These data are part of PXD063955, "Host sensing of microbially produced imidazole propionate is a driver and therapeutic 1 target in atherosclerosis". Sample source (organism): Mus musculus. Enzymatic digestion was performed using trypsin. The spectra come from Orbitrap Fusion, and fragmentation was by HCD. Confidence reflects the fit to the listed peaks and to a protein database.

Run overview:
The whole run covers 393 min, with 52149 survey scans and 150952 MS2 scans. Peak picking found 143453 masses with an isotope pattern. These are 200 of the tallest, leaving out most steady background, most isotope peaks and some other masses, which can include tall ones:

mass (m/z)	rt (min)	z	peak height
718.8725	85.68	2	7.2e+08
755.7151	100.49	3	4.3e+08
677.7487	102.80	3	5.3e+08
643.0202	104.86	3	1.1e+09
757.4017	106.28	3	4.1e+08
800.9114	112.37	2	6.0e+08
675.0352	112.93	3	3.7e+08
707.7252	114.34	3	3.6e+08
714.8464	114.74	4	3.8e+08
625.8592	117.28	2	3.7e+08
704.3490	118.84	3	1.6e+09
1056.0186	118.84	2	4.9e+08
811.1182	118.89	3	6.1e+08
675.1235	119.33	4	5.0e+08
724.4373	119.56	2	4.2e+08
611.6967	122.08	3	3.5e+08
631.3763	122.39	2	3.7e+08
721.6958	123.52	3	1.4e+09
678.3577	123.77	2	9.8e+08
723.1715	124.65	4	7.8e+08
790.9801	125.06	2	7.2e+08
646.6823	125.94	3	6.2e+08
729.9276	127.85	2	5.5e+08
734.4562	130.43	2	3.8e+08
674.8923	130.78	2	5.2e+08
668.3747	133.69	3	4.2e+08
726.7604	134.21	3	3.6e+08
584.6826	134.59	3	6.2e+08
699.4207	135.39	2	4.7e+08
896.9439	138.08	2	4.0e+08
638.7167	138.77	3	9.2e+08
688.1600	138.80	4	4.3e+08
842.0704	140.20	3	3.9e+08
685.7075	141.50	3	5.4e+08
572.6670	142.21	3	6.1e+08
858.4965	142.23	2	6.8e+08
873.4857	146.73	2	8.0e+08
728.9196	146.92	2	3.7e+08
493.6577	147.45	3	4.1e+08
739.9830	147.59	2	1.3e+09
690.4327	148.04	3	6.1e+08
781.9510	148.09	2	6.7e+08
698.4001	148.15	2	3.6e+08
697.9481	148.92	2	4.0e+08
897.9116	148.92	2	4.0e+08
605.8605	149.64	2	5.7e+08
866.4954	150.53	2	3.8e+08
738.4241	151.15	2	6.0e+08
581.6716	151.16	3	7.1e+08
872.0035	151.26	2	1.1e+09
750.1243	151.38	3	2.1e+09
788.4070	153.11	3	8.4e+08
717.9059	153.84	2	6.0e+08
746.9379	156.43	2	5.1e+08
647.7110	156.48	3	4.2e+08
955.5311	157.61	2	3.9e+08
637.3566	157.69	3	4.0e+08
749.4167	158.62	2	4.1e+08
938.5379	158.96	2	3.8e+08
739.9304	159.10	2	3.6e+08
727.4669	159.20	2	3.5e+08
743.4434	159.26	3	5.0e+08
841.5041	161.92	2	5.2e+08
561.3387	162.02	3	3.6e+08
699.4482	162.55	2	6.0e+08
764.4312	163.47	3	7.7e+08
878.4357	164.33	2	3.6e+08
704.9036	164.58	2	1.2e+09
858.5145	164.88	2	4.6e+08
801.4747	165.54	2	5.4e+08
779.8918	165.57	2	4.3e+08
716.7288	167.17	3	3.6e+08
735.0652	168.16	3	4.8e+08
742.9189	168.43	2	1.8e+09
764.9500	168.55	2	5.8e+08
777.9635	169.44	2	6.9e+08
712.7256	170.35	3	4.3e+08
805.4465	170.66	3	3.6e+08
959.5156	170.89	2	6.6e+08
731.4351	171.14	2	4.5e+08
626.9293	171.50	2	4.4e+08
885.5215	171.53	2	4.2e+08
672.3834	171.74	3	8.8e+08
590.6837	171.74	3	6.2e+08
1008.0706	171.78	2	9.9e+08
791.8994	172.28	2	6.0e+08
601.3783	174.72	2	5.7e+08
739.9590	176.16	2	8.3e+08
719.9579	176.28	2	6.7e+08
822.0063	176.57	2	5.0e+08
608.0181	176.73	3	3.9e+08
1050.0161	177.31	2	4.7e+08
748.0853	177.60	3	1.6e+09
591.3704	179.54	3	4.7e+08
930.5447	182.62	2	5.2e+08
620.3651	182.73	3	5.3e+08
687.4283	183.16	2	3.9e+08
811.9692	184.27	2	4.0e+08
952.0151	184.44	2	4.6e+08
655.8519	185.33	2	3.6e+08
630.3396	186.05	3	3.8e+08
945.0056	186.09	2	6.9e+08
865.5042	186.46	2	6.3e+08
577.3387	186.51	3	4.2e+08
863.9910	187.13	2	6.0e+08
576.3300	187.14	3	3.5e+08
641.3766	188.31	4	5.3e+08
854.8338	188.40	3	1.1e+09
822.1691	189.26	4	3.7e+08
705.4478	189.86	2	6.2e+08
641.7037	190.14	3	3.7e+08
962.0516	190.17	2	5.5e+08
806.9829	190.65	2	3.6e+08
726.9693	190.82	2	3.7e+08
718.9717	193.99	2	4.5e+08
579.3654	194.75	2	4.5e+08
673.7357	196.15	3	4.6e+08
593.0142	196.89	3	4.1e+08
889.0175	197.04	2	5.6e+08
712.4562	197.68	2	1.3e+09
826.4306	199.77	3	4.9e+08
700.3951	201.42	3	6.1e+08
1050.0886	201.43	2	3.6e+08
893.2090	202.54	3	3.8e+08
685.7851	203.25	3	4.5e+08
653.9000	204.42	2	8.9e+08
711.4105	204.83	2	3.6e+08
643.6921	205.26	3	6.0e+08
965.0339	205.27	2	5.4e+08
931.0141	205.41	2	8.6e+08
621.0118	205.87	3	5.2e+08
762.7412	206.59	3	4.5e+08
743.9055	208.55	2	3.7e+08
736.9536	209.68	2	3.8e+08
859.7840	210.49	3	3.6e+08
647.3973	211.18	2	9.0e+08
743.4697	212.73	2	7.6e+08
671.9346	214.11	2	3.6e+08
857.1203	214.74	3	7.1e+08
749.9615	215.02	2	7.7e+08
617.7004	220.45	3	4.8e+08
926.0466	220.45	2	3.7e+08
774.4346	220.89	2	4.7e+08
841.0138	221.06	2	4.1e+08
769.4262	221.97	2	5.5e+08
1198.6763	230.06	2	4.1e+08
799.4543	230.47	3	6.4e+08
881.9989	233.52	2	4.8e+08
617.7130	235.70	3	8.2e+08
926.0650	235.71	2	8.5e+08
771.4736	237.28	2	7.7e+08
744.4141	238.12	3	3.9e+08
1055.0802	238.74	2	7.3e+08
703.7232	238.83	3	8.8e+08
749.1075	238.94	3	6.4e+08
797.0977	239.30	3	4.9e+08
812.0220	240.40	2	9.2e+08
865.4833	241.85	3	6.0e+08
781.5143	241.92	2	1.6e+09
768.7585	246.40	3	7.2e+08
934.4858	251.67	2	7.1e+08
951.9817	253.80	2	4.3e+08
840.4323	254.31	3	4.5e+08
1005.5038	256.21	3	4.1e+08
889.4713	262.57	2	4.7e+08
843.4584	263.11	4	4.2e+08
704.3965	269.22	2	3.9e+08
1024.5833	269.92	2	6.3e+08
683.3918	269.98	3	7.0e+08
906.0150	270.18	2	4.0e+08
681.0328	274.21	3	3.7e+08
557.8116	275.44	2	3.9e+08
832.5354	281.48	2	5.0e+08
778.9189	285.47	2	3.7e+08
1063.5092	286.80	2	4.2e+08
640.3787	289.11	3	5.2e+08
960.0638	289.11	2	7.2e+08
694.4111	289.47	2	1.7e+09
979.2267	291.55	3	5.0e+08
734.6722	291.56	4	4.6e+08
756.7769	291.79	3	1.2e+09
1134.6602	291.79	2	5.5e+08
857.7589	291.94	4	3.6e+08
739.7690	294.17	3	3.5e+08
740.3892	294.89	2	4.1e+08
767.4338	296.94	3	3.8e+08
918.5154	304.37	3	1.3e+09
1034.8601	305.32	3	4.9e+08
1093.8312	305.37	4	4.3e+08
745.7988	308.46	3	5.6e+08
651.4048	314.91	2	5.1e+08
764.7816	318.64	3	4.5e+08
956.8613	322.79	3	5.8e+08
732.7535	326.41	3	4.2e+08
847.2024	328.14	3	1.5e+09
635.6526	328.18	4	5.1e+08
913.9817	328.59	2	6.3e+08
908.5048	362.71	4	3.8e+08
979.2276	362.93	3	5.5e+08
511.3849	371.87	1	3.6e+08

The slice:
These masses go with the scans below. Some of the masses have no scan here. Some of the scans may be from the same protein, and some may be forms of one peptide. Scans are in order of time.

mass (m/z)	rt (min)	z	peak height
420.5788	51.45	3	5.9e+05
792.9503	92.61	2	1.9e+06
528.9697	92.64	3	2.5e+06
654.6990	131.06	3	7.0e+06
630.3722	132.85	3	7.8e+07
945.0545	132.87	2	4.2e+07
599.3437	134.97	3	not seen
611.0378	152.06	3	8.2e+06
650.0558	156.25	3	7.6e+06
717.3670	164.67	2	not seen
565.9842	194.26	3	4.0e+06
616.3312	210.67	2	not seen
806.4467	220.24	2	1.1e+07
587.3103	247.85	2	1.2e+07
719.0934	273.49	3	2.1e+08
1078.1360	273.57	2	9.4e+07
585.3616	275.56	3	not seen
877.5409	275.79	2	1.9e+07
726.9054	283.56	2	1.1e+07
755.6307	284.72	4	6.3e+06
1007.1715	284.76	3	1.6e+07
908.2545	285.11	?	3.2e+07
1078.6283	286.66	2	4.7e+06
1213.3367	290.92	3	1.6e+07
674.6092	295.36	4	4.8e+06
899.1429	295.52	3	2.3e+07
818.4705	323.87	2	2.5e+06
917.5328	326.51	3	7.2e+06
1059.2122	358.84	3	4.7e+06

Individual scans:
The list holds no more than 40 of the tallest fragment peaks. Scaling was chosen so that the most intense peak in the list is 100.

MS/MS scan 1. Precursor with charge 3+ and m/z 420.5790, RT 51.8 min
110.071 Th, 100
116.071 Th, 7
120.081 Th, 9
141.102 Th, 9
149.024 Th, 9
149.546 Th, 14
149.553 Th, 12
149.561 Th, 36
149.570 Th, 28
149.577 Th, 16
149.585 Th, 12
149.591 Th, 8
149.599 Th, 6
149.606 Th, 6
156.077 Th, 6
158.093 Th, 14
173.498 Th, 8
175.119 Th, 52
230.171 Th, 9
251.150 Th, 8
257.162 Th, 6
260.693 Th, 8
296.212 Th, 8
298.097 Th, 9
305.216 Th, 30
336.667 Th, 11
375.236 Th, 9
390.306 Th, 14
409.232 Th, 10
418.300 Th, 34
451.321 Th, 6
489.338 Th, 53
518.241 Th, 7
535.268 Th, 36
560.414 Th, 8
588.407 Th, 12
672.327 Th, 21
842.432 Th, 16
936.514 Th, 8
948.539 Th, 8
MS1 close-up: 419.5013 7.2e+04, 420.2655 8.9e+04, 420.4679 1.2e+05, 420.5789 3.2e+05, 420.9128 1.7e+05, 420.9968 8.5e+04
Peaks accounted for: 175.119 y1 +R, 375.236 y3 +TV, 535.268 y4 +C(cam), 672.327 y5 +H, 336.667 y5(2+), 842.432 y7 +AV, 418.300 b1 +(tmtpro)-I, 489.338 b2 +A, 588.407 b3 +V, 158.093 y1-17, 257.162 y2-17, 518.241 y4-17, 390.306 a1, 560.414 a3, 298.097 internal-HC(cam), 110.071 immonium H, 305.216 cleaved tag
Best hit: (tmtpro)-IAVHC(cam)TVR
Conf.: 0.99
Competing matches: none found
Source protein: Large ribosomal subunit protein uL5 (Rpl11, Q9CXW4)

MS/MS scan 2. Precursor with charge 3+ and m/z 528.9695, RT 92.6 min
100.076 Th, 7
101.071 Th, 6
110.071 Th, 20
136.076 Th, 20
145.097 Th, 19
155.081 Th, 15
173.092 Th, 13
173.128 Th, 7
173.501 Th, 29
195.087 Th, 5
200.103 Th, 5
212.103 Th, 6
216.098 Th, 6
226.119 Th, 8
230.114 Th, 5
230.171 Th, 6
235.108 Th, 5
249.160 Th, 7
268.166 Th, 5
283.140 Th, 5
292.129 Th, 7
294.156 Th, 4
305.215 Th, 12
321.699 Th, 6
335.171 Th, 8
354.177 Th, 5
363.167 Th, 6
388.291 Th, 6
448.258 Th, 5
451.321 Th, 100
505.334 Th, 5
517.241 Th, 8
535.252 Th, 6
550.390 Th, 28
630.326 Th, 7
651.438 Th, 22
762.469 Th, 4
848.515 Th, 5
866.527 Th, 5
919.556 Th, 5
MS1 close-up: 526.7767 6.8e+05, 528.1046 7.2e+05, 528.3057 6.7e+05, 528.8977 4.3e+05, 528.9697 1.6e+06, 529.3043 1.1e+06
Peaks accounted for: 451.321 y1 +K(tmtpro), 550.390 y2 +V, 651.438 y3 +T, 866.527 y5 +SQ, 173.092 b2 +AT, 535.252 b6, 762.469 y4-17, 848.515 y5-18, 919.556 y6-18, 155.081 b2-18, 226.119 b3-18, 283.140 b4-18, 354.177 b5-18, 517.241 b6-18, 630.326 b7-18, 145.097 a2, 200.103 internal-AGA, 212.103 internal-QT-18, 216.098 internal-SQ, 230.114 internal-QT, 235.108 internal-AY, 292.129 internal-GAY, 363.167 internal-AGAY, 101.071 immonium Q, 136.076 immonium Y, 305.215 cleaved tag
Best hit: ATAGAYIASQTVK(tmtpro)
Conf.: 0.99
Competing matches: none found
Source protein: Proteasome subunit beta type-5 (Psmb5, O55234)

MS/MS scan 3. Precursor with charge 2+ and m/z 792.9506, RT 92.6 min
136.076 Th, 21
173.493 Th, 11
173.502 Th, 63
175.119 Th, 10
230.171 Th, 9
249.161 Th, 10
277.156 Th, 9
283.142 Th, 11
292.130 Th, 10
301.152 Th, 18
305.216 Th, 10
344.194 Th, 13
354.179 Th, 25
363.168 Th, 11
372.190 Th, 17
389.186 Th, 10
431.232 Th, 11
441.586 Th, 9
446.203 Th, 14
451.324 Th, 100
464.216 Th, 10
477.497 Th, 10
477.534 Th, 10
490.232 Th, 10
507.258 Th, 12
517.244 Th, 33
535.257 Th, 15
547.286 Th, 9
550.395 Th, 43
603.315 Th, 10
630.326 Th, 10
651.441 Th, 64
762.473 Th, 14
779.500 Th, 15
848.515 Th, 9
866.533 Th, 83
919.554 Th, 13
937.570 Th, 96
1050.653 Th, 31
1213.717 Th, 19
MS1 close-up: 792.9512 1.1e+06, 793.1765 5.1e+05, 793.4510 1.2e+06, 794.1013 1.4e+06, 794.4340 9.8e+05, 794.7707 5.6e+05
Same neutral mass as scan 2, at another charge and at about the same time. Shared peaks include scan 2's b6, y1, y2, y3 and y5.
Peaks accounted for: 451.324 y1 +K(tmtpro), 550.395 y2 +V, 651.441 y3 +T, 779.500 y4 +Q, 866.533 y5 +S, 937.570 y6 +A, 1050.653 y7 +I, 1213.717 y8 +Y, 301.152 b4, 372.190 b5 +A, 535.257 b6 +Y, 762.473 y4-17, 848.515 y5-18, 919.554 y6-18, 283.142 b4-18, 354.179 b5-18, 517.244 b6-18, 630.326 b7-18, 344.194 a5, 507.258 a6, 249.161 internal-YI-28, 277.156 internal-YI, 292.130 internal-GAY, 363.168 internal-AGAY, 136.076 immonium Y, 305.216 cleaved tag
Best hit: ATAGAYIASQTVK(tmtpro)
Conf.: 0.99
Competing matches: none found
Source protein: Proteasome subunit beta type-5 (Psmb5, O55234)

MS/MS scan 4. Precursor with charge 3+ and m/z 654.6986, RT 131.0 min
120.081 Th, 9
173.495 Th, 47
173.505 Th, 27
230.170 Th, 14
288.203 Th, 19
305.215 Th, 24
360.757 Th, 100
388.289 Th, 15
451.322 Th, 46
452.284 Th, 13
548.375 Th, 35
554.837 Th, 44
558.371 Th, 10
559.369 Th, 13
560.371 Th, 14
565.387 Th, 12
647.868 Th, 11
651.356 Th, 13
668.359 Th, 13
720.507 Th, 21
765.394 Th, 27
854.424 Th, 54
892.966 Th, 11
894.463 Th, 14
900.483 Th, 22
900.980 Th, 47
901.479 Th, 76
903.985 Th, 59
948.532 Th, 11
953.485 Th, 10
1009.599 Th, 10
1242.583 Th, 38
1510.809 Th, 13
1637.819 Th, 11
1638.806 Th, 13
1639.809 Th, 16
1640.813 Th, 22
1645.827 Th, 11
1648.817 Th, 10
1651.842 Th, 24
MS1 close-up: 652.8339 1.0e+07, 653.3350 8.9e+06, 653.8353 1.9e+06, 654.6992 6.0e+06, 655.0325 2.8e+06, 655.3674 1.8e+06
Peaks accounted for: 451.322 y1 +K(tmtpro), 720.507 y3 +LR, 360.757 y3(2+), 1009.599 y6 +SSD, 554.837 y7(2+) +V, 647.868 y9(2+) +AD, 1510.809 y11 +SE, 452.284 b1 +(tmtpro)-F, 668.359 b3 +SE, 854.424 b5 +AD, 953.485 b6 +V, 1242.583 b9 +SSD, 120.081 immonium F, 305.215 cleaved tag
Best hit: (tmtpro)-FSEADVSSDLRK(tmtpro)
Conf.: 0.99
Competing matches: none found
Source protein: Histone PARylation factor 1 (Hpf1, Q8CFE2)

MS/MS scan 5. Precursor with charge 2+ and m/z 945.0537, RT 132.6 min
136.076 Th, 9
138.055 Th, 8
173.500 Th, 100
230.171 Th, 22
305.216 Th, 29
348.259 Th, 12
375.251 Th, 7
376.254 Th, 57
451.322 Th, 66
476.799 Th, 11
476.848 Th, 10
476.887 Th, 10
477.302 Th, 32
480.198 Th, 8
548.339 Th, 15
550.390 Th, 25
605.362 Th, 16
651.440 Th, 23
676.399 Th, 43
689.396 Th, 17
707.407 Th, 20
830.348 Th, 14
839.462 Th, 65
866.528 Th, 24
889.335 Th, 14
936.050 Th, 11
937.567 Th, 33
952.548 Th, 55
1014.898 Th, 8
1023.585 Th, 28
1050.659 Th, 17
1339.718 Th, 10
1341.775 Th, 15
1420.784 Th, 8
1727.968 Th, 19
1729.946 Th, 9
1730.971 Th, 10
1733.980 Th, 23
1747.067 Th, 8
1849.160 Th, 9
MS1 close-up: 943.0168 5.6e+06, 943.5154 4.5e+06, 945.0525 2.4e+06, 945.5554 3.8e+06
Relative to scan 2, the neutral mass is about 304.21 Da heavier. Shared peaks include that scan's y1, y2, y3 and y5. Shifted by that mass: scan 2's b2 to 477.302, b6 to 839.462.
Peaks accounted for: 451.322 y1 +K(tmtpro), 550.390 y2 +V, 651.440 y3 +T, 866.528 y5 +SQ, 937.567 y6 +A, 1050.659 y7 +I, 1341.775 y10 +GAY, 376.254 b1 +(tmtpro)-A, 477.302 b2 +T, 548.339 b3 +A, 605.362 b4 +G, 676.399 b5 +A, 839.462 b6 +Y, 952.548 b7 +I, 1023.585 b8 +A, 1339.718 b11 +SQT, 1420.784 b12-18, 348.259 a1, 936.050 p-18(2+), 136.076 immonium Y, 305.216 cleaved tag
Best hit: (tmtpro)-ATAGAYIASQTVK(tmtpro)
Conf.: 0.99
Competing matches: none found
Source protein: Proteasome subunit beta type-5 (Psmb5, O55234)

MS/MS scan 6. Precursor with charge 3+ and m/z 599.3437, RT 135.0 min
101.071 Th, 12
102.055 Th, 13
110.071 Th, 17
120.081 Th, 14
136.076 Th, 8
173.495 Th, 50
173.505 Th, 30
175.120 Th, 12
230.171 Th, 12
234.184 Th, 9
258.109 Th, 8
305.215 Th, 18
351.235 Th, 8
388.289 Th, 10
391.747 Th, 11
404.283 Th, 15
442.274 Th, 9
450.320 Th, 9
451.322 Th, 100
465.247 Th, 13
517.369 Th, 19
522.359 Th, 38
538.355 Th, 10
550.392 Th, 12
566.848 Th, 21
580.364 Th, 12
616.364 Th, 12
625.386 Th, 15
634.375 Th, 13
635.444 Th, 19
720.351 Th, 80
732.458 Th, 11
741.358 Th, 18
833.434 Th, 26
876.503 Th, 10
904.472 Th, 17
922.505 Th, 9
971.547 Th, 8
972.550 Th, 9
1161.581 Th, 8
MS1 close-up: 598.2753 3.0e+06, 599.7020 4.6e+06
Peaks accounted for: 451.322 y1 +K(tmtpro), 522.359 y2 +A, 635.444 y3 +I, 720.351 b4, 833.434 b5 +I, 904.472 b6 +A, 1161.581 b8 +QE, 101.071 immonium Q, 102.055 immonium E, 305.215 cleaved tag
Best hit: (tmtpro)-ANDDIAQEIAK(tmtpro)
Conf.: 0.90
Competing matches: none found
Source protein: Protein O-glucosyltransferase 1 (Poglut1, Q8BYB9)

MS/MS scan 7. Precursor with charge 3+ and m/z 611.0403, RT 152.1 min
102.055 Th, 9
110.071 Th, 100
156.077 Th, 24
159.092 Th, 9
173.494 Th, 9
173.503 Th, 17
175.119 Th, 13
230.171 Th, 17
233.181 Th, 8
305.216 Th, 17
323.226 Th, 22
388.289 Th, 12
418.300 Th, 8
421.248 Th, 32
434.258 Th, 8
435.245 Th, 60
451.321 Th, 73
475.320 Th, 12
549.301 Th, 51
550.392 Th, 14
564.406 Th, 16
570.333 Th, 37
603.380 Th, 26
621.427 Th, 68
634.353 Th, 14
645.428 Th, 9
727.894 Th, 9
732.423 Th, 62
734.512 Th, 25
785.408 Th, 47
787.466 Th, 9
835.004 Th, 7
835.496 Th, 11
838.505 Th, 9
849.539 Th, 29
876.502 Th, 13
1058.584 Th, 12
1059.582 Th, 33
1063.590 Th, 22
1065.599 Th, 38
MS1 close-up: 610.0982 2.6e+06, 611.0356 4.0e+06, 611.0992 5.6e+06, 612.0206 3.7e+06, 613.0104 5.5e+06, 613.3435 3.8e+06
Peaks accounted for: 451.321 y1 +K(tmtpro), 564.406 y2 +I, 621.427 y3 +G, 734.512 y4 +L, 849.539 y5 +D, 475.320 b2 +(tmtpro)-GI, 603.380 b3 +Q, 732.423 b4 +E, 435.245 b5(2+) +H, 549.301 b7(2+) +ID, 634.353 b9(2+) +LG, 102.055 immonium E, 110.071 immonium H, 305.216 cleaved tag
Best hit: (tmtpro)-GIQEHIDLGIK(tmtpro)
Conf.: 0.98
Competing matches: none found
Source protein: Large ribosomal subunit protein uL5 (Rpl11, Q9CXW4)

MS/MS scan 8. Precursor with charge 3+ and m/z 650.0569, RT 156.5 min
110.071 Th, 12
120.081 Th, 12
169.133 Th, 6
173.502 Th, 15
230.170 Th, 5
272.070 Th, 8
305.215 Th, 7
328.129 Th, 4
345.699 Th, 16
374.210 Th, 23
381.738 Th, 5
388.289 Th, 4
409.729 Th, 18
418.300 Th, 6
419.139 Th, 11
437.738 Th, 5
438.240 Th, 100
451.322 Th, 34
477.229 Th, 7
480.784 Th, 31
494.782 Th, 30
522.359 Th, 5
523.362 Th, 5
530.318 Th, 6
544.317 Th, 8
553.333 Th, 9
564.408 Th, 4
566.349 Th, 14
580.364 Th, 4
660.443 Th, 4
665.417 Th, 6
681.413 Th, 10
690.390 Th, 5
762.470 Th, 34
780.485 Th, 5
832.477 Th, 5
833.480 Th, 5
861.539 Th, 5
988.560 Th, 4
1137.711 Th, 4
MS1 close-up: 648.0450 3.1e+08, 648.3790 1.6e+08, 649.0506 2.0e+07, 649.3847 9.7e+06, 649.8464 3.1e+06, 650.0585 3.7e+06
Peaks accounted for: 451.322 y1 +K(tmtpro), 566.349 y2 +D, 665.417 y3 +V, 762.470 y4 +P, 381.738 y4(2+), 861.539 y5 +V, 553.333 b2 +(tmtpro)-TF, 690.390 b3 +H, 345.699 b3(2+), 374.210 b4(2+) +G, 409.729 b5(2+) +A, 438.240 b6(2+) +G, 988.560 b7 +L, 494.782 b7(2+), 544.317 b8(2+) +V, 110.071 immonium H, 120.081 immonium F, 305.215 cleaved tag
Best hit: (tmtpro)-TFHGAGLVVPVDK(tmtpro)
Conf.: 0.99
Competing matches: none found
Source protein: Histone PARylation factor 1 (Hpf1, Q8CFE2)

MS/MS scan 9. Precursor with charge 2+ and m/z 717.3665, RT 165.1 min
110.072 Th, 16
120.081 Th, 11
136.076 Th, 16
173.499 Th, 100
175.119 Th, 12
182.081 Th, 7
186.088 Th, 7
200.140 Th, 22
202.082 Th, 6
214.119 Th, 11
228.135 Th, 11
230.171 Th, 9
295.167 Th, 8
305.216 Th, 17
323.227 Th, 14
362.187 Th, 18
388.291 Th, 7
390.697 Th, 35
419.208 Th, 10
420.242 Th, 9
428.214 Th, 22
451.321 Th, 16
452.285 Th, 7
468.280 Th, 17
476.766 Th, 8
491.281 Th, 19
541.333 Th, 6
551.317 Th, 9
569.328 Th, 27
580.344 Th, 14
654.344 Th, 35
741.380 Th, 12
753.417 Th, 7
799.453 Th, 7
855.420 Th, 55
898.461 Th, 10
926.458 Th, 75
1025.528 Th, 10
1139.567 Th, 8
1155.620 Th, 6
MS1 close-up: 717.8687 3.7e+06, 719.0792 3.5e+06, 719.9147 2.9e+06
Peaks accounted for: 182.081 y1 +Y, 295.167 y2 +L, 420.242 b1 +(tmtpro)-D, 491.281 b2 +A, 654.344 b3 +Y, 741.380 b4 +S, 855.420 b6 +GG, 926.458 b7 +A, 1025.528 b8 +V, 1139.567 b9 +N, 898.461 a7, 186.088 internal-GGA, 202.082 internal-SGG, 228.135 internal-GAV, 136.076 immonium Y, 305.216 cleaved tag
Best hit: (tmtpro)-DAYSGGAVNLY
Conf.: 0.99
Competing matches: none found
Source protein: Proteasome subunit beta type-5 (Psmb5, O55234)

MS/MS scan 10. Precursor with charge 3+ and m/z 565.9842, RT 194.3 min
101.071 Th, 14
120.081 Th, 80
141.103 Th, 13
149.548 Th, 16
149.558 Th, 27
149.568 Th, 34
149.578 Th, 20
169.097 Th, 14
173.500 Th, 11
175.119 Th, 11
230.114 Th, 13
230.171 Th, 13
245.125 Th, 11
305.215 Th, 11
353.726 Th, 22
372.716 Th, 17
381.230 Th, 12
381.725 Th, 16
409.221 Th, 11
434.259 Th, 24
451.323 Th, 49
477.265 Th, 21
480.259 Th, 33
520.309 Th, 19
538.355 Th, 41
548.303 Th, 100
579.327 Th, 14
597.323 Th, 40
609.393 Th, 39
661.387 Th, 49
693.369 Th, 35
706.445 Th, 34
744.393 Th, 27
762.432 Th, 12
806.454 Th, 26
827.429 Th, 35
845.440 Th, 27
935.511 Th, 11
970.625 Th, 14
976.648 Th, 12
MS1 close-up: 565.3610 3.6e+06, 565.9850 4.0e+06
Peaks accounted for: 175.119 y1 +R, 409.221 y3 +FS, 480.259 y4 +A, 579.327 y5 +V, 693.369 y6 +N, 806.454 y7 +L, 477.265 b2 +(tmtpro)-DG, 548.303 b3 +A, 661.387 b4 +L, 762.432 b5 +T, 245.125 y2-17, 520.309 a3, 230.114 internal-TQ, 101.071 immonium Q, 120.081 immonium F, 305.215 cleaved tag
Best hit: (tmtpro)-DGALTQLNVAFSR
Conf.: 0.99
Competing matches: none found
Source protein: NADPH--cytochrome P450 reductase (Por, P37040)
Likely co-fragmented peptide: (tmtpro)-EYFTFPASK(tmtpro), charge 3, m/z 566.65; its peaks: 451.323 y1, 538.355 y2, 597.323 b2, 609.393 y3, 706.445 y4, 744.393 b3, 845.440 b4

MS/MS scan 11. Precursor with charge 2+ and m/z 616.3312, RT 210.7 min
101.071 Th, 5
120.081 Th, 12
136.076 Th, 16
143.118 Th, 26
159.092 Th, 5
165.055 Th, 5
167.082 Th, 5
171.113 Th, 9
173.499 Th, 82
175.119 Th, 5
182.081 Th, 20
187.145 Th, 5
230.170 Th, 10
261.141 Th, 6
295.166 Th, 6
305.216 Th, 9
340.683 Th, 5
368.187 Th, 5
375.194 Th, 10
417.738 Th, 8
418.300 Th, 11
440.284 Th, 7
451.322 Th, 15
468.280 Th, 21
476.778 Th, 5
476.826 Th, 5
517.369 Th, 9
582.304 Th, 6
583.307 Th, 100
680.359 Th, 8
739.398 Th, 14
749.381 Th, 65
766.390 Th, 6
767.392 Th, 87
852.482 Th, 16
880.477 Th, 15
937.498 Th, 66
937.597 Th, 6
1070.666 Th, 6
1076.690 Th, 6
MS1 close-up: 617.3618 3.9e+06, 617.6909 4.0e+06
Peaks accounted for: 182.081 y1 +Y, 295.166 y2 +I, 468.280 b1 +(tmtpro)-Y, 583.307 b2 +D, 680.359 b3 +P, 767.392 b4 +S, 880.477 b5 +I, 937.498 b6 +G, 749.381 b4-18, 440.284 a1, 739.398 a4, 852.482 a5, 143.118 internal-IG-28, 171.113 internal-IG, 136.076 immonium Y, 305.216 cleaved tag
Best hit: (tmtpro)-YDPSIGIY
Conf.: 0.99
Competing matches: none found
Source protein: Large ribosomal subunit protein uL5 (Rpl11, Q9CXW4)

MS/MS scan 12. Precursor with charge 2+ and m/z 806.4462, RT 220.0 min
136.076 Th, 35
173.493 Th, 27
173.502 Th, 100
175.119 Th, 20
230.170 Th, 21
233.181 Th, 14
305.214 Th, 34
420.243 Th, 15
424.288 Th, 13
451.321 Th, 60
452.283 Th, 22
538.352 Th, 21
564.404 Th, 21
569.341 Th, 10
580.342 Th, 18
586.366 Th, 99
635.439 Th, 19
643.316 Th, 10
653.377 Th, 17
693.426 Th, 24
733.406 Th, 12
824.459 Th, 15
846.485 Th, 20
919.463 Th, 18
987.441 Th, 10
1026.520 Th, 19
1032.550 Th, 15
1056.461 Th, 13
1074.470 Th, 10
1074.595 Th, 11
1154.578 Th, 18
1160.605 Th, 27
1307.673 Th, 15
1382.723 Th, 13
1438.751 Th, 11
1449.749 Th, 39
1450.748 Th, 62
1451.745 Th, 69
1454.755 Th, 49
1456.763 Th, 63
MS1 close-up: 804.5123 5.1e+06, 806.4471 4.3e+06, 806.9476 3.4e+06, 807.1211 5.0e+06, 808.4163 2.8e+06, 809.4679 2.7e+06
Peaks accounted for: 175.119 y1 +R, 586.366 y5, 919.463 y8 +MSD, 1032.550 y9 +I, 1160.605 y10 +Q, 452.283 b1 +(tmtpro)-F, 580.342 b2 +Q, 693.426 b3 +I, 824.459 b4 +M, 1026.520 b6 +SD, 1154.578 b7 +Q, 569.341 y5-17, 424.288 a1, 305.214 cleaved tag
Best hit: (tmtpro)-FQIMSDQIIGR
Conf.: 0.99
Competing matches: none found
Source protein: Heat shock factor-binding protein 1 (Hsbp1, Q9CQZ1)

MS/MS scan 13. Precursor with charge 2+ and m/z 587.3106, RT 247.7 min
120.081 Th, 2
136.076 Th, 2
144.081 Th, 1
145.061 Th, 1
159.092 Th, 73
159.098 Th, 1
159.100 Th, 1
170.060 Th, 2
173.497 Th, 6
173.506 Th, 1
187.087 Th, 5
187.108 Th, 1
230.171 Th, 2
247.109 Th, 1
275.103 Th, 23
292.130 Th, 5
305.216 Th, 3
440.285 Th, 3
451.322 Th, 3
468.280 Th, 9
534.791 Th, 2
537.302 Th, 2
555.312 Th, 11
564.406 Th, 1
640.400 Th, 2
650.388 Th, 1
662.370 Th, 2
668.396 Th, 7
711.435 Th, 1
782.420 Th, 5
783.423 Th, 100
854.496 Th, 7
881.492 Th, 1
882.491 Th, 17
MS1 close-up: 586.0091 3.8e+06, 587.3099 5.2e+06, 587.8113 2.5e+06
Peaks accounted for: 292.130 y2 +WS, 468.280 b1 +(tmtpro)-Y, 555.312 b2 +S, 668.396 b3 +L, 783.423 b4 +D, 882.491 b5 +V, 537.302 b2-18, 650.388 b3-18, 440.285 a1, 640.400 a3, 854.496 a5, 136.076 immonium Y, 159.092 immonium W, 305.216 cleaved tag
Best hit: (tmtpro)-YSLDVWS
Conf.: 0.98
Competing matches: none found
Source protein: NADPH--cytochrome P450 reductase (Por, P37040)

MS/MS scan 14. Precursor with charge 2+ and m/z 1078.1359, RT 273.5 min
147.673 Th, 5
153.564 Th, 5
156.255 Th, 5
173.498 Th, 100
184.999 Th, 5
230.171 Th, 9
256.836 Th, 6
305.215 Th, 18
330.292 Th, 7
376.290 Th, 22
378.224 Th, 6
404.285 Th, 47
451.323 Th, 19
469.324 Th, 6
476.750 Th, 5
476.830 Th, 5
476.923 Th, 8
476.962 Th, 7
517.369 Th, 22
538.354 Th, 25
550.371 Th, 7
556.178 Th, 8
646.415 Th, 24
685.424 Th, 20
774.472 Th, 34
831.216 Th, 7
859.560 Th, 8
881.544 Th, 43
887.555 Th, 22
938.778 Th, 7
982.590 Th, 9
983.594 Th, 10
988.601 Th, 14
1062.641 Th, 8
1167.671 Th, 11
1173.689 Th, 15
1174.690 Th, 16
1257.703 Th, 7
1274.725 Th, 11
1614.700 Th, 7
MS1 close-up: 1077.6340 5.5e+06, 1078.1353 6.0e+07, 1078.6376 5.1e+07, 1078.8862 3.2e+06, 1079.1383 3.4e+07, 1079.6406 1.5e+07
Peaks accounted for: 451.323 y1 +K(tmtpro), 538.354 y2 +S, 685.424 y3 +F, 881.544 y5 +PV, 982.590 y6 +T, 1167.671 y8 +GQ, 404.285 b1 +(tmtpro)-V, 517.369 b2 +L, 646.415 b3 +E, 774.472 b4 +Q, 887.555 b5 +L, 988.601 b6 +T, 1173.689 b8 +GQ, 1274.725 b9 +T, 1257.703 b9-17, 376.290 a1, 859.560 a5, 305.215 cleaved tag, 983.594 y6+i, 1174.690 b8+i
Best hit: (tmtpro)-VLEQLTGQTPVFSK(tmtpro)
Conf.: 0.99
Competing matches: none found
Source protein: Large ribosomal subunit protein uL5 (Rpl11, Q9CXW4)

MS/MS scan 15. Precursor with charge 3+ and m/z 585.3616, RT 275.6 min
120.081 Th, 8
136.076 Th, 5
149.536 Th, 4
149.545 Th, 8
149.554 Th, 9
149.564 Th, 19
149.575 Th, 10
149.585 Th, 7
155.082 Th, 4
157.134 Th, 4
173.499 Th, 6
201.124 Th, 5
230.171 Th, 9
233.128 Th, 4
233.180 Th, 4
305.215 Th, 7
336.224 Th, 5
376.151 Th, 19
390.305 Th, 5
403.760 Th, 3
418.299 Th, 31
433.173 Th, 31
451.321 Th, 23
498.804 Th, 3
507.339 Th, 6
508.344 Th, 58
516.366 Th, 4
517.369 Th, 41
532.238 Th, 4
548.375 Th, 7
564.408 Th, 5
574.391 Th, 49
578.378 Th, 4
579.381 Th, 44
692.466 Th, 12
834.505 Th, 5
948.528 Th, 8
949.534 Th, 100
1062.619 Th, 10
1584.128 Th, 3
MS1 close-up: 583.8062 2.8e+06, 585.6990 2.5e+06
Peaks accounted for: 451.321 y1 +K(tmtpro), 508.344 y2 +G, 579.381 y3 +A, 692.466 y4 +L, 418.299 b1 +(tmtpro)-L, 517.369 b2 +V, 574.391 b3 +G, 834.505 b5 +PY, 949.534 b6 +D, 1062.619 b7 +I, 390.305 a1, 155.082 internal-GP, 376.151 internal-PYD, 433.173 internal-GPYD, 136.076 immonium Y, 305.215 cleaved tag
Best hit: (tmtpro)-LVGPYDILAGK(tmtpro)
Conf.: 0.99
Competing matches: none found
Source protein: Histone PARylation factor 1 (Hpf1, Q8CFE2)

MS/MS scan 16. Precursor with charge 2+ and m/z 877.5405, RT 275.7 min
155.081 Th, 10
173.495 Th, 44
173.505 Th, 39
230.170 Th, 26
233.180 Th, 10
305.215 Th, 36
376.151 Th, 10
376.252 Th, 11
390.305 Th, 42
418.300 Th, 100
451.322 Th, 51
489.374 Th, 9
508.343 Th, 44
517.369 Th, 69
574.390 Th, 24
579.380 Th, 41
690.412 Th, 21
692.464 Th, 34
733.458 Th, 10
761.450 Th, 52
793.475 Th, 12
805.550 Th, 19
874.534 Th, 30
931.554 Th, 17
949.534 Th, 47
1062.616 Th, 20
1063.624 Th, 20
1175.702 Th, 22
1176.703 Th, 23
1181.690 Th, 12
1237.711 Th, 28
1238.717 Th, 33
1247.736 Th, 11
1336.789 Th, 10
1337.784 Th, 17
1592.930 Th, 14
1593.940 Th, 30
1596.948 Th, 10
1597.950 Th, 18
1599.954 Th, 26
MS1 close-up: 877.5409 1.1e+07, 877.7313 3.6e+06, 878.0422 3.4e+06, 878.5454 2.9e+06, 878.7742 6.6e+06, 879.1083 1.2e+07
Same neutral mass as scan 15, at another charge and at about the same time. Shared peaks include that scan's b2, b3, b6, b7, y1, y2, y3 and y4.
Peaks accounted for: 451.322 y1 +K(tmtpro), 508.343 y2 +G, 579.380 y3 +A, 692.464 y4 +L, 805.550 y5 +I, 1237.711 y9, 1336.789 y10 +V, 418.300 b1 +(tmtpro)-L, 517.369 b2 +V, 574.390 b3 +G, 949.534 b6 +PYD, 1062.616 b7 +I, 1175.702 b8 +L, 390.305 a1, 489.374 a2, 155.081 internal-GP, 376.151 internal-PYD, 305.215 cleaved tag, 1063.624 b7+i, 1176.703 b8+i, 1238.717 y9+i, 1337.784 y10+i
Best hit: (tmtpro)-LVGPYDILAGK(tmtpro)
Conf.: 0.99
Competing matches: none found
Source protein: Histone PARylation factor 1 (Hpf1, Q8CFE2)

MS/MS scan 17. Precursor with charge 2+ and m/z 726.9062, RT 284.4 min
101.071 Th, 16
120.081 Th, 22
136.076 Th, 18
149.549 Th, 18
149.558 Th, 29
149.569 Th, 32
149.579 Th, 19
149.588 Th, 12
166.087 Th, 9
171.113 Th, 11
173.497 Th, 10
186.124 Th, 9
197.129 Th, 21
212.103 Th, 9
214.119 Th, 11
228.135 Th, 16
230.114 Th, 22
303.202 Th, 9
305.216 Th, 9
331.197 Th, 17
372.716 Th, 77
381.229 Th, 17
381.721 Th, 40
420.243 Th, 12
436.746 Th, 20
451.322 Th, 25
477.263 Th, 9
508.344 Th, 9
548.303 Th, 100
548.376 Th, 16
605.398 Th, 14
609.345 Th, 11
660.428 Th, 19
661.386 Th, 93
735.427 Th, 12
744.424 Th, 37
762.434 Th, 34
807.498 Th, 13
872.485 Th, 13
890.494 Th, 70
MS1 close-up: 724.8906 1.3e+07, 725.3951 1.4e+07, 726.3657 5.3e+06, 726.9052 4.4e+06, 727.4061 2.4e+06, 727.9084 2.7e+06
Against scan 10, the neutral mass is about 243.13 Da lighter. Recurring here: that scan's b2, b3, b4 and b5. Moved by the same mass: scan 10's y3 to 166.087 (y1 here).
Peaks accounted for: 166.087 y1 +F, 420.243 b1 +(tmtpro)-D, 477.263 b2 +G, 548.303 b3 +A, 661.386 b4 +L, 762.434 b5 +T, 890.494 b6 +Q, 744.424 b5-18, 872.485 b6-18, 171.113 internal-VA, 186.124 internal-NV-28, 212.103 internal-TQ-18, 214.119 internal-NV, 228.135 internal-LN, 230.114 internal-TQ, 101.071 immonium Q, 120.081 immonium F, 305.216 cleaved tag
Best hit: (tmtpro)-DGALTQLNVAF
Conf.: 0.99
Competing matches: none found
Source protein: NADPH--cytochrome P450 reductase (Por, P37040)

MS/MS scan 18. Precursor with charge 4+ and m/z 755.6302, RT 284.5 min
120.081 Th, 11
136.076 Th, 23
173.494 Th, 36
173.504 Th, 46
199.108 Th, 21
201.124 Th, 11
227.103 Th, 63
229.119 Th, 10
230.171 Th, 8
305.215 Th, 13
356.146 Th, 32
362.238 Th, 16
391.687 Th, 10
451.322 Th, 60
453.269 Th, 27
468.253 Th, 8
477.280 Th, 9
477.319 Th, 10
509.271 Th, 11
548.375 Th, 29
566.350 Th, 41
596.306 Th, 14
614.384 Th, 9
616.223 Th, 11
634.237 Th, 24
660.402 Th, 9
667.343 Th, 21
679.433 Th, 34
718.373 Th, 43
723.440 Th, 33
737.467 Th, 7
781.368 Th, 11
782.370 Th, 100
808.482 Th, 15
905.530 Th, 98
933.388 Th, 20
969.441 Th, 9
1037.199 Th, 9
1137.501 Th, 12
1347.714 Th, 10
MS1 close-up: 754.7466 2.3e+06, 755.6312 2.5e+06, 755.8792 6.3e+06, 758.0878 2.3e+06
Peaks accounted for: 451.322 y1 +K(tmtpro), 566.350 y2 +D, 679.433 y3 +I, 808.482 y4 +E, 905.530 y5 +P, 453.269 y5(2+), 362.238 b1 +(tmtpro)-G, 509.271 b2 +M(ox), 596.306 b3 +S, 667.343 b4 +A, 782.370 b5 +D, 1137.501 b8 +PEE, 718.373 b5-64, 199.108 internal-PE-28, 201.124 internal-LS, 227.103 internal-PE, 229.119 internal-DL, 356.146 internal-PEE, 634.237 internal-PEEYD, 136.076 immonium Y, 305.215 cleaved tag
Best hit: (tmtpro)-GM(ox)SADPEEYDLADLSSLPEIDK(tmtpro)
Conf.: 0.99
Competing matches: none found
Source protein: NADPH--cytochrome P450 reductase (Por, P37040)

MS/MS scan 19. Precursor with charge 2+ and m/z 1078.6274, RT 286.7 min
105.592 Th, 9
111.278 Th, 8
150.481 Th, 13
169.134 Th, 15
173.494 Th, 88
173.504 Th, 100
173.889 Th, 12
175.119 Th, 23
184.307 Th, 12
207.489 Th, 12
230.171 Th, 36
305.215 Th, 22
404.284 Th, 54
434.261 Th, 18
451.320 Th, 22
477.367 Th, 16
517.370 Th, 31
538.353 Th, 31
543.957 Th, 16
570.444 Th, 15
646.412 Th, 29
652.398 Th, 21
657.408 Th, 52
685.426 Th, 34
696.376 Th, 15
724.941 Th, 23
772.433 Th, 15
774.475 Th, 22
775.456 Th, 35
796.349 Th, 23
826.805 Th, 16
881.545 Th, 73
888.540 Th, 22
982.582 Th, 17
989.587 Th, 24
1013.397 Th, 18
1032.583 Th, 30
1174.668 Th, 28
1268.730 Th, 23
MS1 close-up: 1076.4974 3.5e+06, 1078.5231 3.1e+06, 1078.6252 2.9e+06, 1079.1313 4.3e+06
Compared with scan 14, this peptide measures about 0.98 Da heavier. Shared peaks include scan 14's b1, b2, b3, y1, y2, y3 and y5. Shifted by that mass: that scan's b4 to 775.456, b5 to 888.540, b6 to 989.587, b8 to 1174.668.
Peaks accounted for: 451.320 y1 +K(tmtpro), 538.353 y2 +S, 685.426 y3 +F, 881.545 y5 +PV, 1268.730 y9, 404.284 b1 +(tmtpro)-V, 517.370 b2 +L, 646.412 b3 +E, 775.456 b4 +Q(deam), 888.540 b5 +L, 989.587 b6 +T, 1174.668 b8 +GQ, 305.215 cleaved tag
Best hit: (tmtpro)-VLEQ(deam)LTGQTPVFSK(tmtpro)
Conf.: 0.99
Competing matches: none found
Source protein: Large ribosomal subunit protein uL5 (Rpl11, Q9CXW4)

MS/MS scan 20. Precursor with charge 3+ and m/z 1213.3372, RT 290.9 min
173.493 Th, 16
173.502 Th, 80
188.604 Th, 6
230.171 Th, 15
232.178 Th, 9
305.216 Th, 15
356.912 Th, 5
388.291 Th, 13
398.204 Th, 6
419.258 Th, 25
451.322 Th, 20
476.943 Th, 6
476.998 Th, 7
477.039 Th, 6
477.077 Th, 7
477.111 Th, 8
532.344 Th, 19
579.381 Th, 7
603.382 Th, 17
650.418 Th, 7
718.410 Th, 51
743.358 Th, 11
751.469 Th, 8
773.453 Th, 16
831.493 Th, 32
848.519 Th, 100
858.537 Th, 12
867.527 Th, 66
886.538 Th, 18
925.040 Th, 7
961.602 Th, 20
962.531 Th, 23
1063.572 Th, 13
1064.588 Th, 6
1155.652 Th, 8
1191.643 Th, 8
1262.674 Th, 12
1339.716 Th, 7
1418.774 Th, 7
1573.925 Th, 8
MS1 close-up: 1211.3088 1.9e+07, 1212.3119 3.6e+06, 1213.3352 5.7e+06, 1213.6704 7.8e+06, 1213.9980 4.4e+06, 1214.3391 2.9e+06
Peaks accounted for: 451.322 y1 +K(tmtpro), 579.381 y2 +Q, 650.418 y3 +A, 751.469 y4 +T, 848.519 y5 +P, 961.602 y6 +I, 867.527 y10(2+), 925.040 y11(2+) +D, 419.258 b1 +(tmtpro)-N, 532.344 b2 +I, 603.382 b3 +A, 718.410 b4 +D, 831.493 b5 +L, 962.531 b6 +M, 1063.572 b7 +T, 1191.643 b8 +Q, 1262.674 b9 +A, 1418.774 b11 +GV, 398.204 internal-PTAQ, 773.453 internal-PENK(tmtpro), 886.538 internal-PENK(tmtpro)I, 305.216 cleaved tag
Best hit: (tmtpro)-NIADLMTQAGVEELDPENK(tmtpro)IPTAQK(tmtpro)
Conf.: 0.99
Competing matches: none found
Source protein: Heat shock factor-binding protein 1 (Hsbp1, Q9CQZ1)

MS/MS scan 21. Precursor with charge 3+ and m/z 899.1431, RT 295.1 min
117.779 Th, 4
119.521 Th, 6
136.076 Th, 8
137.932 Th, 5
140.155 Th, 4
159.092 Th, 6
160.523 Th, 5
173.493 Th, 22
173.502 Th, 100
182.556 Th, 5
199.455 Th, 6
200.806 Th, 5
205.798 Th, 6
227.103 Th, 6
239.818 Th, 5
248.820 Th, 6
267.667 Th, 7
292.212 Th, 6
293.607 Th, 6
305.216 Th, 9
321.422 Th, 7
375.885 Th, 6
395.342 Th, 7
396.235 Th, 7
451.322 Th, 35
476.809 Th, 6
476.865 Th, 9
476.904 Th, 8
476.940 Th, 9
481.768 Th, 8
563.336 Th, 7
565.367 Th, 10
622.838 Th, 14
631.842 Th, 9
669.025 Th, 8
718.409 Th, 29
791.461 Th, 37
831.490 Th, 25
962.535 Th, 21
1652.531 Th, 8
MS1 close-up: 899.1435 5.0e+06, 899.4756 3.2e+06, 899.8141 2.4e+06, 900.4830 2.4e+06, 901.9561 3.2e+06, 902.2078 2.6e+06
Against scan 20, this peptide measures about 942.58 Da lighter. Recurring here: that scan's b4, b5, b6 and y1. Moved by the same mass, divided by the ion's charge: that scan's y10(2+) to 396.235 (y4(2+) here).
Peaks accounted for: 451.322 y1 +K(tmtpro), 565.367 y2 +N, 791.461 y4 +PE, 396.235 y4(2+), 718.409 b4, 831.490 b5 +L, 962.535 b6 +M, 305.216 cleaved tag
Best hit: (tmtpro)-NIADLMTQAGVEELDPENK(tmtpro)
Conf.: 0.90
Competing matches: none found
Source protein: Heat shock factor-binding protein 1 (Hsbp1, Q9CQZ1)

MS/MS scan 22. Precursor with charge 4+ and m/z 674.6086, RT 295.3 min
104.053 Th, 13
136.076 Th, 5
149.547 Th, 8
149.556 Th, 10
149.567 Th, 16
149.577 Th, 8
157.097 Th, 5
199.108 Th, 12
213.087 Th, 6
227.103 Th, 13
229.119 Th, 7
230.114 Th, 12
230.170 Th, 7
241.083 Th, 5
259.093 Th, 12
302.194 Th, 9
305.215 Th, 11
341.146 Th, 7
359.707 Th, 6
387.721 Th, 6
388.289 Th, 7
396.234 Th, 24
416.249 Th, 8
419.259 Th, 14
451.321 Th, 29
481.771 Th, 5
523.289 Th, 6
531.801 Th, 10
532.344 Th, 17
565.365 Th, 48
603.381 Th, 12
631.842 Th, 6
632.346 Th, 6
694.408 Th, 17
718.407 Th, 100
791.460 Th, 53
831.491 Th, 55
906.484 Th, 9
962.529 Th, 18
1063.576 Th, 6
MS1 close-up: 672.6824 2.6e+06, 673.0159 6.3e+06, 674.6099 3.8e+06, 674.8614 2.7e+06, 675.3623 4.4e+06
The same neutral mass as scan 21, at another charge and at about the same time. Recurring here: scan 21's b4, b5, b6, y1, y2, y4 and y4(2+).
Peaks accounted for: 451.321 y1 +K(tmtpro), 565.365 y2 +N, 694.408 y3 +E, 791.460 y4 +P, 396.234 y4(2+), 906.484 y5 +D, 419.259 b1 +(tmtpro)-N, 532.344 b2 +I, 603.381 b3 +A, 718.407 b4 +D, 831.491 b5 +L, 962.529 b6 +M, 1063.576 b7 +T, 387.721 y4-17(2+), 157.097 internal-GV, 199.108 internal-PE-28, 213.087 internal-DP, 227.103 internal-PE, 229.119 internal-DL, 230.114 internal-TQ, 241.083 internal-EE-18, 259.093 internal-EE, 341.146 internal-PEN, 104.053 immonium M, 305.215 cleaved tag
Best hit: (tmtpro)-NIADLMTQAGVEELDPENK(tmtpro)
Conf.: 0.99
Competing matches: none found
Source protein: Heat shock factor-binding protein 1 (Hsbp1, Q9CQZ1)

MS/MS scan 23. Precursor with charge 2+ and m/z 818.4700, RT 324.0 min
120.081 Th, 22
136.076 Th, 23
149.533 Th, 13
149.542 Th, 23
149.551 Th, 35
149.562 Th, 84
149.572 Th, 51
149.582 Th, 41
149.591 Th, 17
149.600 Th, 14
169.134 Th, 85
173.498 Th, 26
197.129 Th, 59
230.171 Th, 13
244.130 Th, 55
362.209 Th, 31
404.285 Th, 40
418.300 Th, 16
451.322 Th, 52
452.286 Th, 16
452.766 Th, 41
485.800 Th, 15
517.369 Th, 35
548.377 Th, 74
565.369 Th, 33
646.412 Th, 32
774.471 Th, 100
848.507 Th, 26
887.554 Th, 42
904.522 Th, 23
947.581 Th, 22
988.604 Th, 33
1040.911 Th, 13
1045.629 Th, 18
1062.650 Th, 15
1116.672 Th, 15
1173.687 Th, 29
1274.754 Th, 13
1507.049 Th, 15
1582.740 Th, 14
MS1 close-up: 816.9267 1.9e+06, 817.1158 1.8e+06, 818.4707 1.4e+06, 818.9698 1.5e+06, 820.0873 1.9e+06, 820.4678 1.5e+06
Compared with scan 14, this peptide measures about 519.33 Da lighter. The peaks in common include scan 14's b1, b2, b3, b4, b5, b6 and b8. Shifted by that mass: scan 14's y5 to 362.209 (y3 here).
Peaks accounted for: 362.209 y3 +PVF, 404.285 b1 +(tmtpro)-V, 517.369 b2 +L, 646.412 b3 +E, 774.471 b4 +Q, 887.554 b5 +L, 988.604 b6 +T, 1045.629 b7 +G, 1173.687 b8 +Q, 120.081 immonium F
Best hit: (tmtpro)-VLEQLTGQTPVF
Conf.: 0.99
Competing matches: none found
Source protein: Large ribosomal subunit protein uL5 (Rpl11, Q9CXW4)

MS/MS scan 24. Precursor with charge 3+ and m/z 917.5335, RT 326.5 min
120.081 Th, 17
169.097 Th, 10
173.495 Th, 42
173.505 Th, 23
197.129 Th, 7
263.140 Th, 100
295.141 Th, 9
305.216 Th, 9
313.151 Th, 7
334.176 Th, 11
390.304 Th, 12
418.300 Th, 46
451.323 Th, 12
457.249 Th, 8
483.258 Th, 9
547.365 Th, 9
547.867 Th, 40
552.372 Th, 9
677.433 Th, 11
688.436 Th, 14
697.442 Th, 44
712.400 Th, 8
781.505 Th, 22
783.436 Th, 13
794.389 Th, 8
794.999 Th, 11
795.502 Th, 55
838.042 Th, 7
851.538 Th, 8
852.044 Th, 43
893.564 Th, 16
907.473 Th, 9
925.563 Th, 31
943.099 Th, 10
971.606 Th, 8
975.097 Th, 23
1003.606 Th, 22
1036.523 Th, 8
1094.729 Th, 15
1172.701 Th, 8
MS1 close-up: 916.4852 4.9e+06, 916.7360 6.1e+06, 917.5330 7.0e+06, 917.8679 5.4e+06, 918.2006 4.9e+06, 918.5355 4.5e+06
Peaks accounted for: 263.140 y2 +PF, 334.176 y3 +A, 418.300 b1 +(tmtpro)-L, 1094.729 b4 +PFK(tmtpro), 547.867 b4(2+), 697.442 b7(2+) +PTT, 795.502 b9(2+) +PV, 852.044 b10(2+) +I, 925.563 b11(2+) +M(ox), 975.097 b12(2+) +V, 1003.606 b13(2+) +G, 688.436 b7-18(2+), 390.304 a1, 169.097 internal-AP, 197.129 internal-PV, 313.151 internal-GPGT, 457.249 internal-PVIM(ox), 483.258 internal-PGTGVA, 677.433 internal-PFK(tmtpro), 120.081 immonium F, 305.216 cleaved tag
Best hit: (tmtpro)-LPFK(tmtpro)PTTPVIM(ox)VGPGTGVAPF
Conf.: 0.99
Competing matches: none found
Source protein: NADPH--cytochrome P450 reductase (Por, P37040)

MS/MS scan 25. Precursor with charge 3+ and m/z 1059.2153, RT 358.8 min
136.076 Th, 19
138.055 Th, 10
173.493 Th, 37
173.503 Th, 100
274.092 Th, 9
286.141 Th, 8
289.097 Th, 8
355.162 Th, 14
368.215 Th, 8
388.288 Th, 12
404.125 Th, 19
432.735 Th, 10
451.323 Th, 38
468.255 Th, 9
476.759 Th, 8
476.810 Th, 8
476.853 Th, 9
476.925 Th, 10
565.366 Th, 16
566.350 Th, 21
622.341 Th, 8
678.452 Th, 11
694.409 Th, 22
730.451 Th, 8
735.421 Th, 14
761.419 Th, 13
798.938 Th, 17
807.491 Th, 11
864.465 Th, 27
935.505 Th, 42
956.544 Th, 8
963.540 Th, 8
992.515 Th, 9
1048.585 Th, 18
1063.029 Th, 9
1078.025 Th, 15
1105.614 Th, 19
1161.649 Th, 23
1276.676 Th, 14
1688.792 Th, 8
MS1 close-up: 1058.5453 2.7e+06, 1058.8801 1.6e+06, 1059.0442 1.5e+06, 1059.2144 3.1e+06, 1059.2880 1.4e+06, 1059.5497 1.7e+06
Peaks accounted for: 451.323 y1 +K(tmtpro), 864.465 y6, 432.735 y6(2+), 935.505 y7 +A, 468.255 y7(2+), 1105.614 y9 +LG, 622.341 b3 +(tmtpro)-IGM(ox), 992.515 b6 +PC(cam)L, 136.076 immonium Y
Best hit: (tmtpro)-IGM(ox)PC(cam)LTLYLTSPSESLGAGSDGPK(tmtpro)
Conf.: 0.55
Competing matches: (tmtpro)-IGM(ox)PC(cam)LTLYLTSPSESGLAGSDGPK(tmtpro) (prob. 0.05)
Source protein: LINE-1 type transposase domain-containing protein 1 (L1td1, Q587J6), if the peptide is right

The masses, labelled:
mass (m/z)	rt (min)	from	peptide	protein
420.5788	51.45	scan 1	(tmtpro)-IAVHC(cam)TVR	Rpl11
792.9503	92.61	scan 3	ATAGAYIASQTVK(tmtpro)	Psmb5
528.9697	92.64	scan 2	ATAGAYIASQTVK(tmtpro)	Psmb5
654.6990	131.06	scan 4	(tmtpro)-FSEADVSSDLRK(tmtpro)	Hpf1
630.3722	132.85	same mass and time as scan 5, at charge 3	(tmtpro)-ATAGAYIASQTVK(tmtpro)	Psmb5
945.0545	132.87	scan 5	(tmtpro)-ATAGAYIASQTVK(tmtpro)	Psmb5
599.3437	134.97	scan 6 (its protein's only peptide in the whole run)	(tmtpro)-ANDDIAQEIAK(tmtpro)	Poglut1 (rests on one peptide)
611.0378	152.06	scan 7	(tmtpro)-GIQEHIDLGIK(tmtpro)	Rpl11
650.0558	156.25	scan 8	(tmtpro)-TFHGAGLVVPVDK(tmtpro)	Hpf1
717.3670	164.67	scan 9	(tmtpro)-DAYSGGAVNLY	Psmb5
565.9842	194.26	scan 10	(tmtpro)-DGALTQLNVAFSR	Por
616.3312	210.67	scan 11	(tmtpro)-YDPSIGIY	Rpl11
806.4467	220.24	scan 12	(tmtpro)-FQIMSDQIIGR	Hsbp1
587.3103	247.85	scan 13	(tmtpro)-YSLDVWS	Por
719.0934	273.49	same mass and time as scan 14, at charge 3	(tmtpro)-VLEQLTGQTPVFSK(tmtpro)	Rpl11
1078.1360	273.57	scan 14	(tmtpro)-VLEQLTGQTPVFSK(tmtpro)	Rpl11
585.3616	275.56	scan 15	(tmtpro)-LVGPYDILAGK(tmtpro)	Hpf1
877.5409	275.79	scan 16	(tmtpro)-LVGPYDILAGK(tmtpro)	Hpf1
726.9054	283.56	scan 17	(tmtpro)-DGALTQLNVAF	Por
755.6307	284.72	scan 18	(tmtpro)-GM(ox)SADPEEYDLADLSSLPEIDK(tmtpro)	Por
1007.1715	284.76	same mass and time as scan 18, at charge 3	(tmtpro)-GM(ox)SADPEEYDLADLSSLPEIDK(tmtpro)	Por
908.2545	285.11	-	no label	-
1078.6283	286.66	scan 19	(tmtpro)-VLEQ(deam)LTGQTPVFSK(tmtpro)	Rpl11
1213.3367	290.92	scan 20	(tmtpro)-NIADLMTQAGVEELDPENK(tmtpro)IPTAQK(tmtpro)	Hsbp1
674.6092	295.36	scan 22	(tmtpro)-NIADLMTQAGVEELDPENK(tmtpro)	Hsbp1
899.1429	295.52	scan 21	(tmtpro)-NIADLMTQAGVEELDPENK(tmtpro)	Hsbp1
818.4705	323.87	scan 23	(tmtpro)-VLEQLTGQTPVF	Rpl11
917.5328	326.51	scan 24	(tmtpro)-LPFK(tmtpro)PTTPVIM(ox)VGPGTGVAPF	Por
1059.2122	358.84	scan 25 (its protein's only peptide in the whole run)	(tmtpro)-IGM(ox)PC(cam)LTLYLTSPSESLGAGSDGPK(tmtpro) (uncertain)	L1td1, if the peptide is right (rests on one peptide)

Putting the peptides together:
- Scans 1, 7, 11, 14, 19 and 23: 5 peptides of Large ribosomal subunit protein uL5 (Rpl11, Q9CXW4). These scans cover residues 39-52, 68-75 and 108-126 of its 178 residues.
- Scans 2, 3, 5 and 9: 2 peptides of Proteasome subunit beta type-5 (Psmb5, O55234). These scans cover residues 79-91 and 226-236 of its 264 residues.
- Scans 4, 8, 15 and 16: 3 peptides of Histone PARylation factor 1 (Hpf1, Q8CFE2). These scans cover residues 28-39, 80-90 and 221-233 of its 346 residues.
- Scans 10, 13, 17, 18 and 24: 5 peptides of NADPH--cytochrome P450 reductase (Por, P37040). These scans cover residues 109-130, 520-540, 585-597 and 672-678 of its 678 residues.
- Scans 12, 20, 21 and 22: 3 peptides of Heat shock factor-binding protein 1 (Hsbp1, Q9CQZ1). These scans cover residues 27-37 and 51-75 of its 76 residues.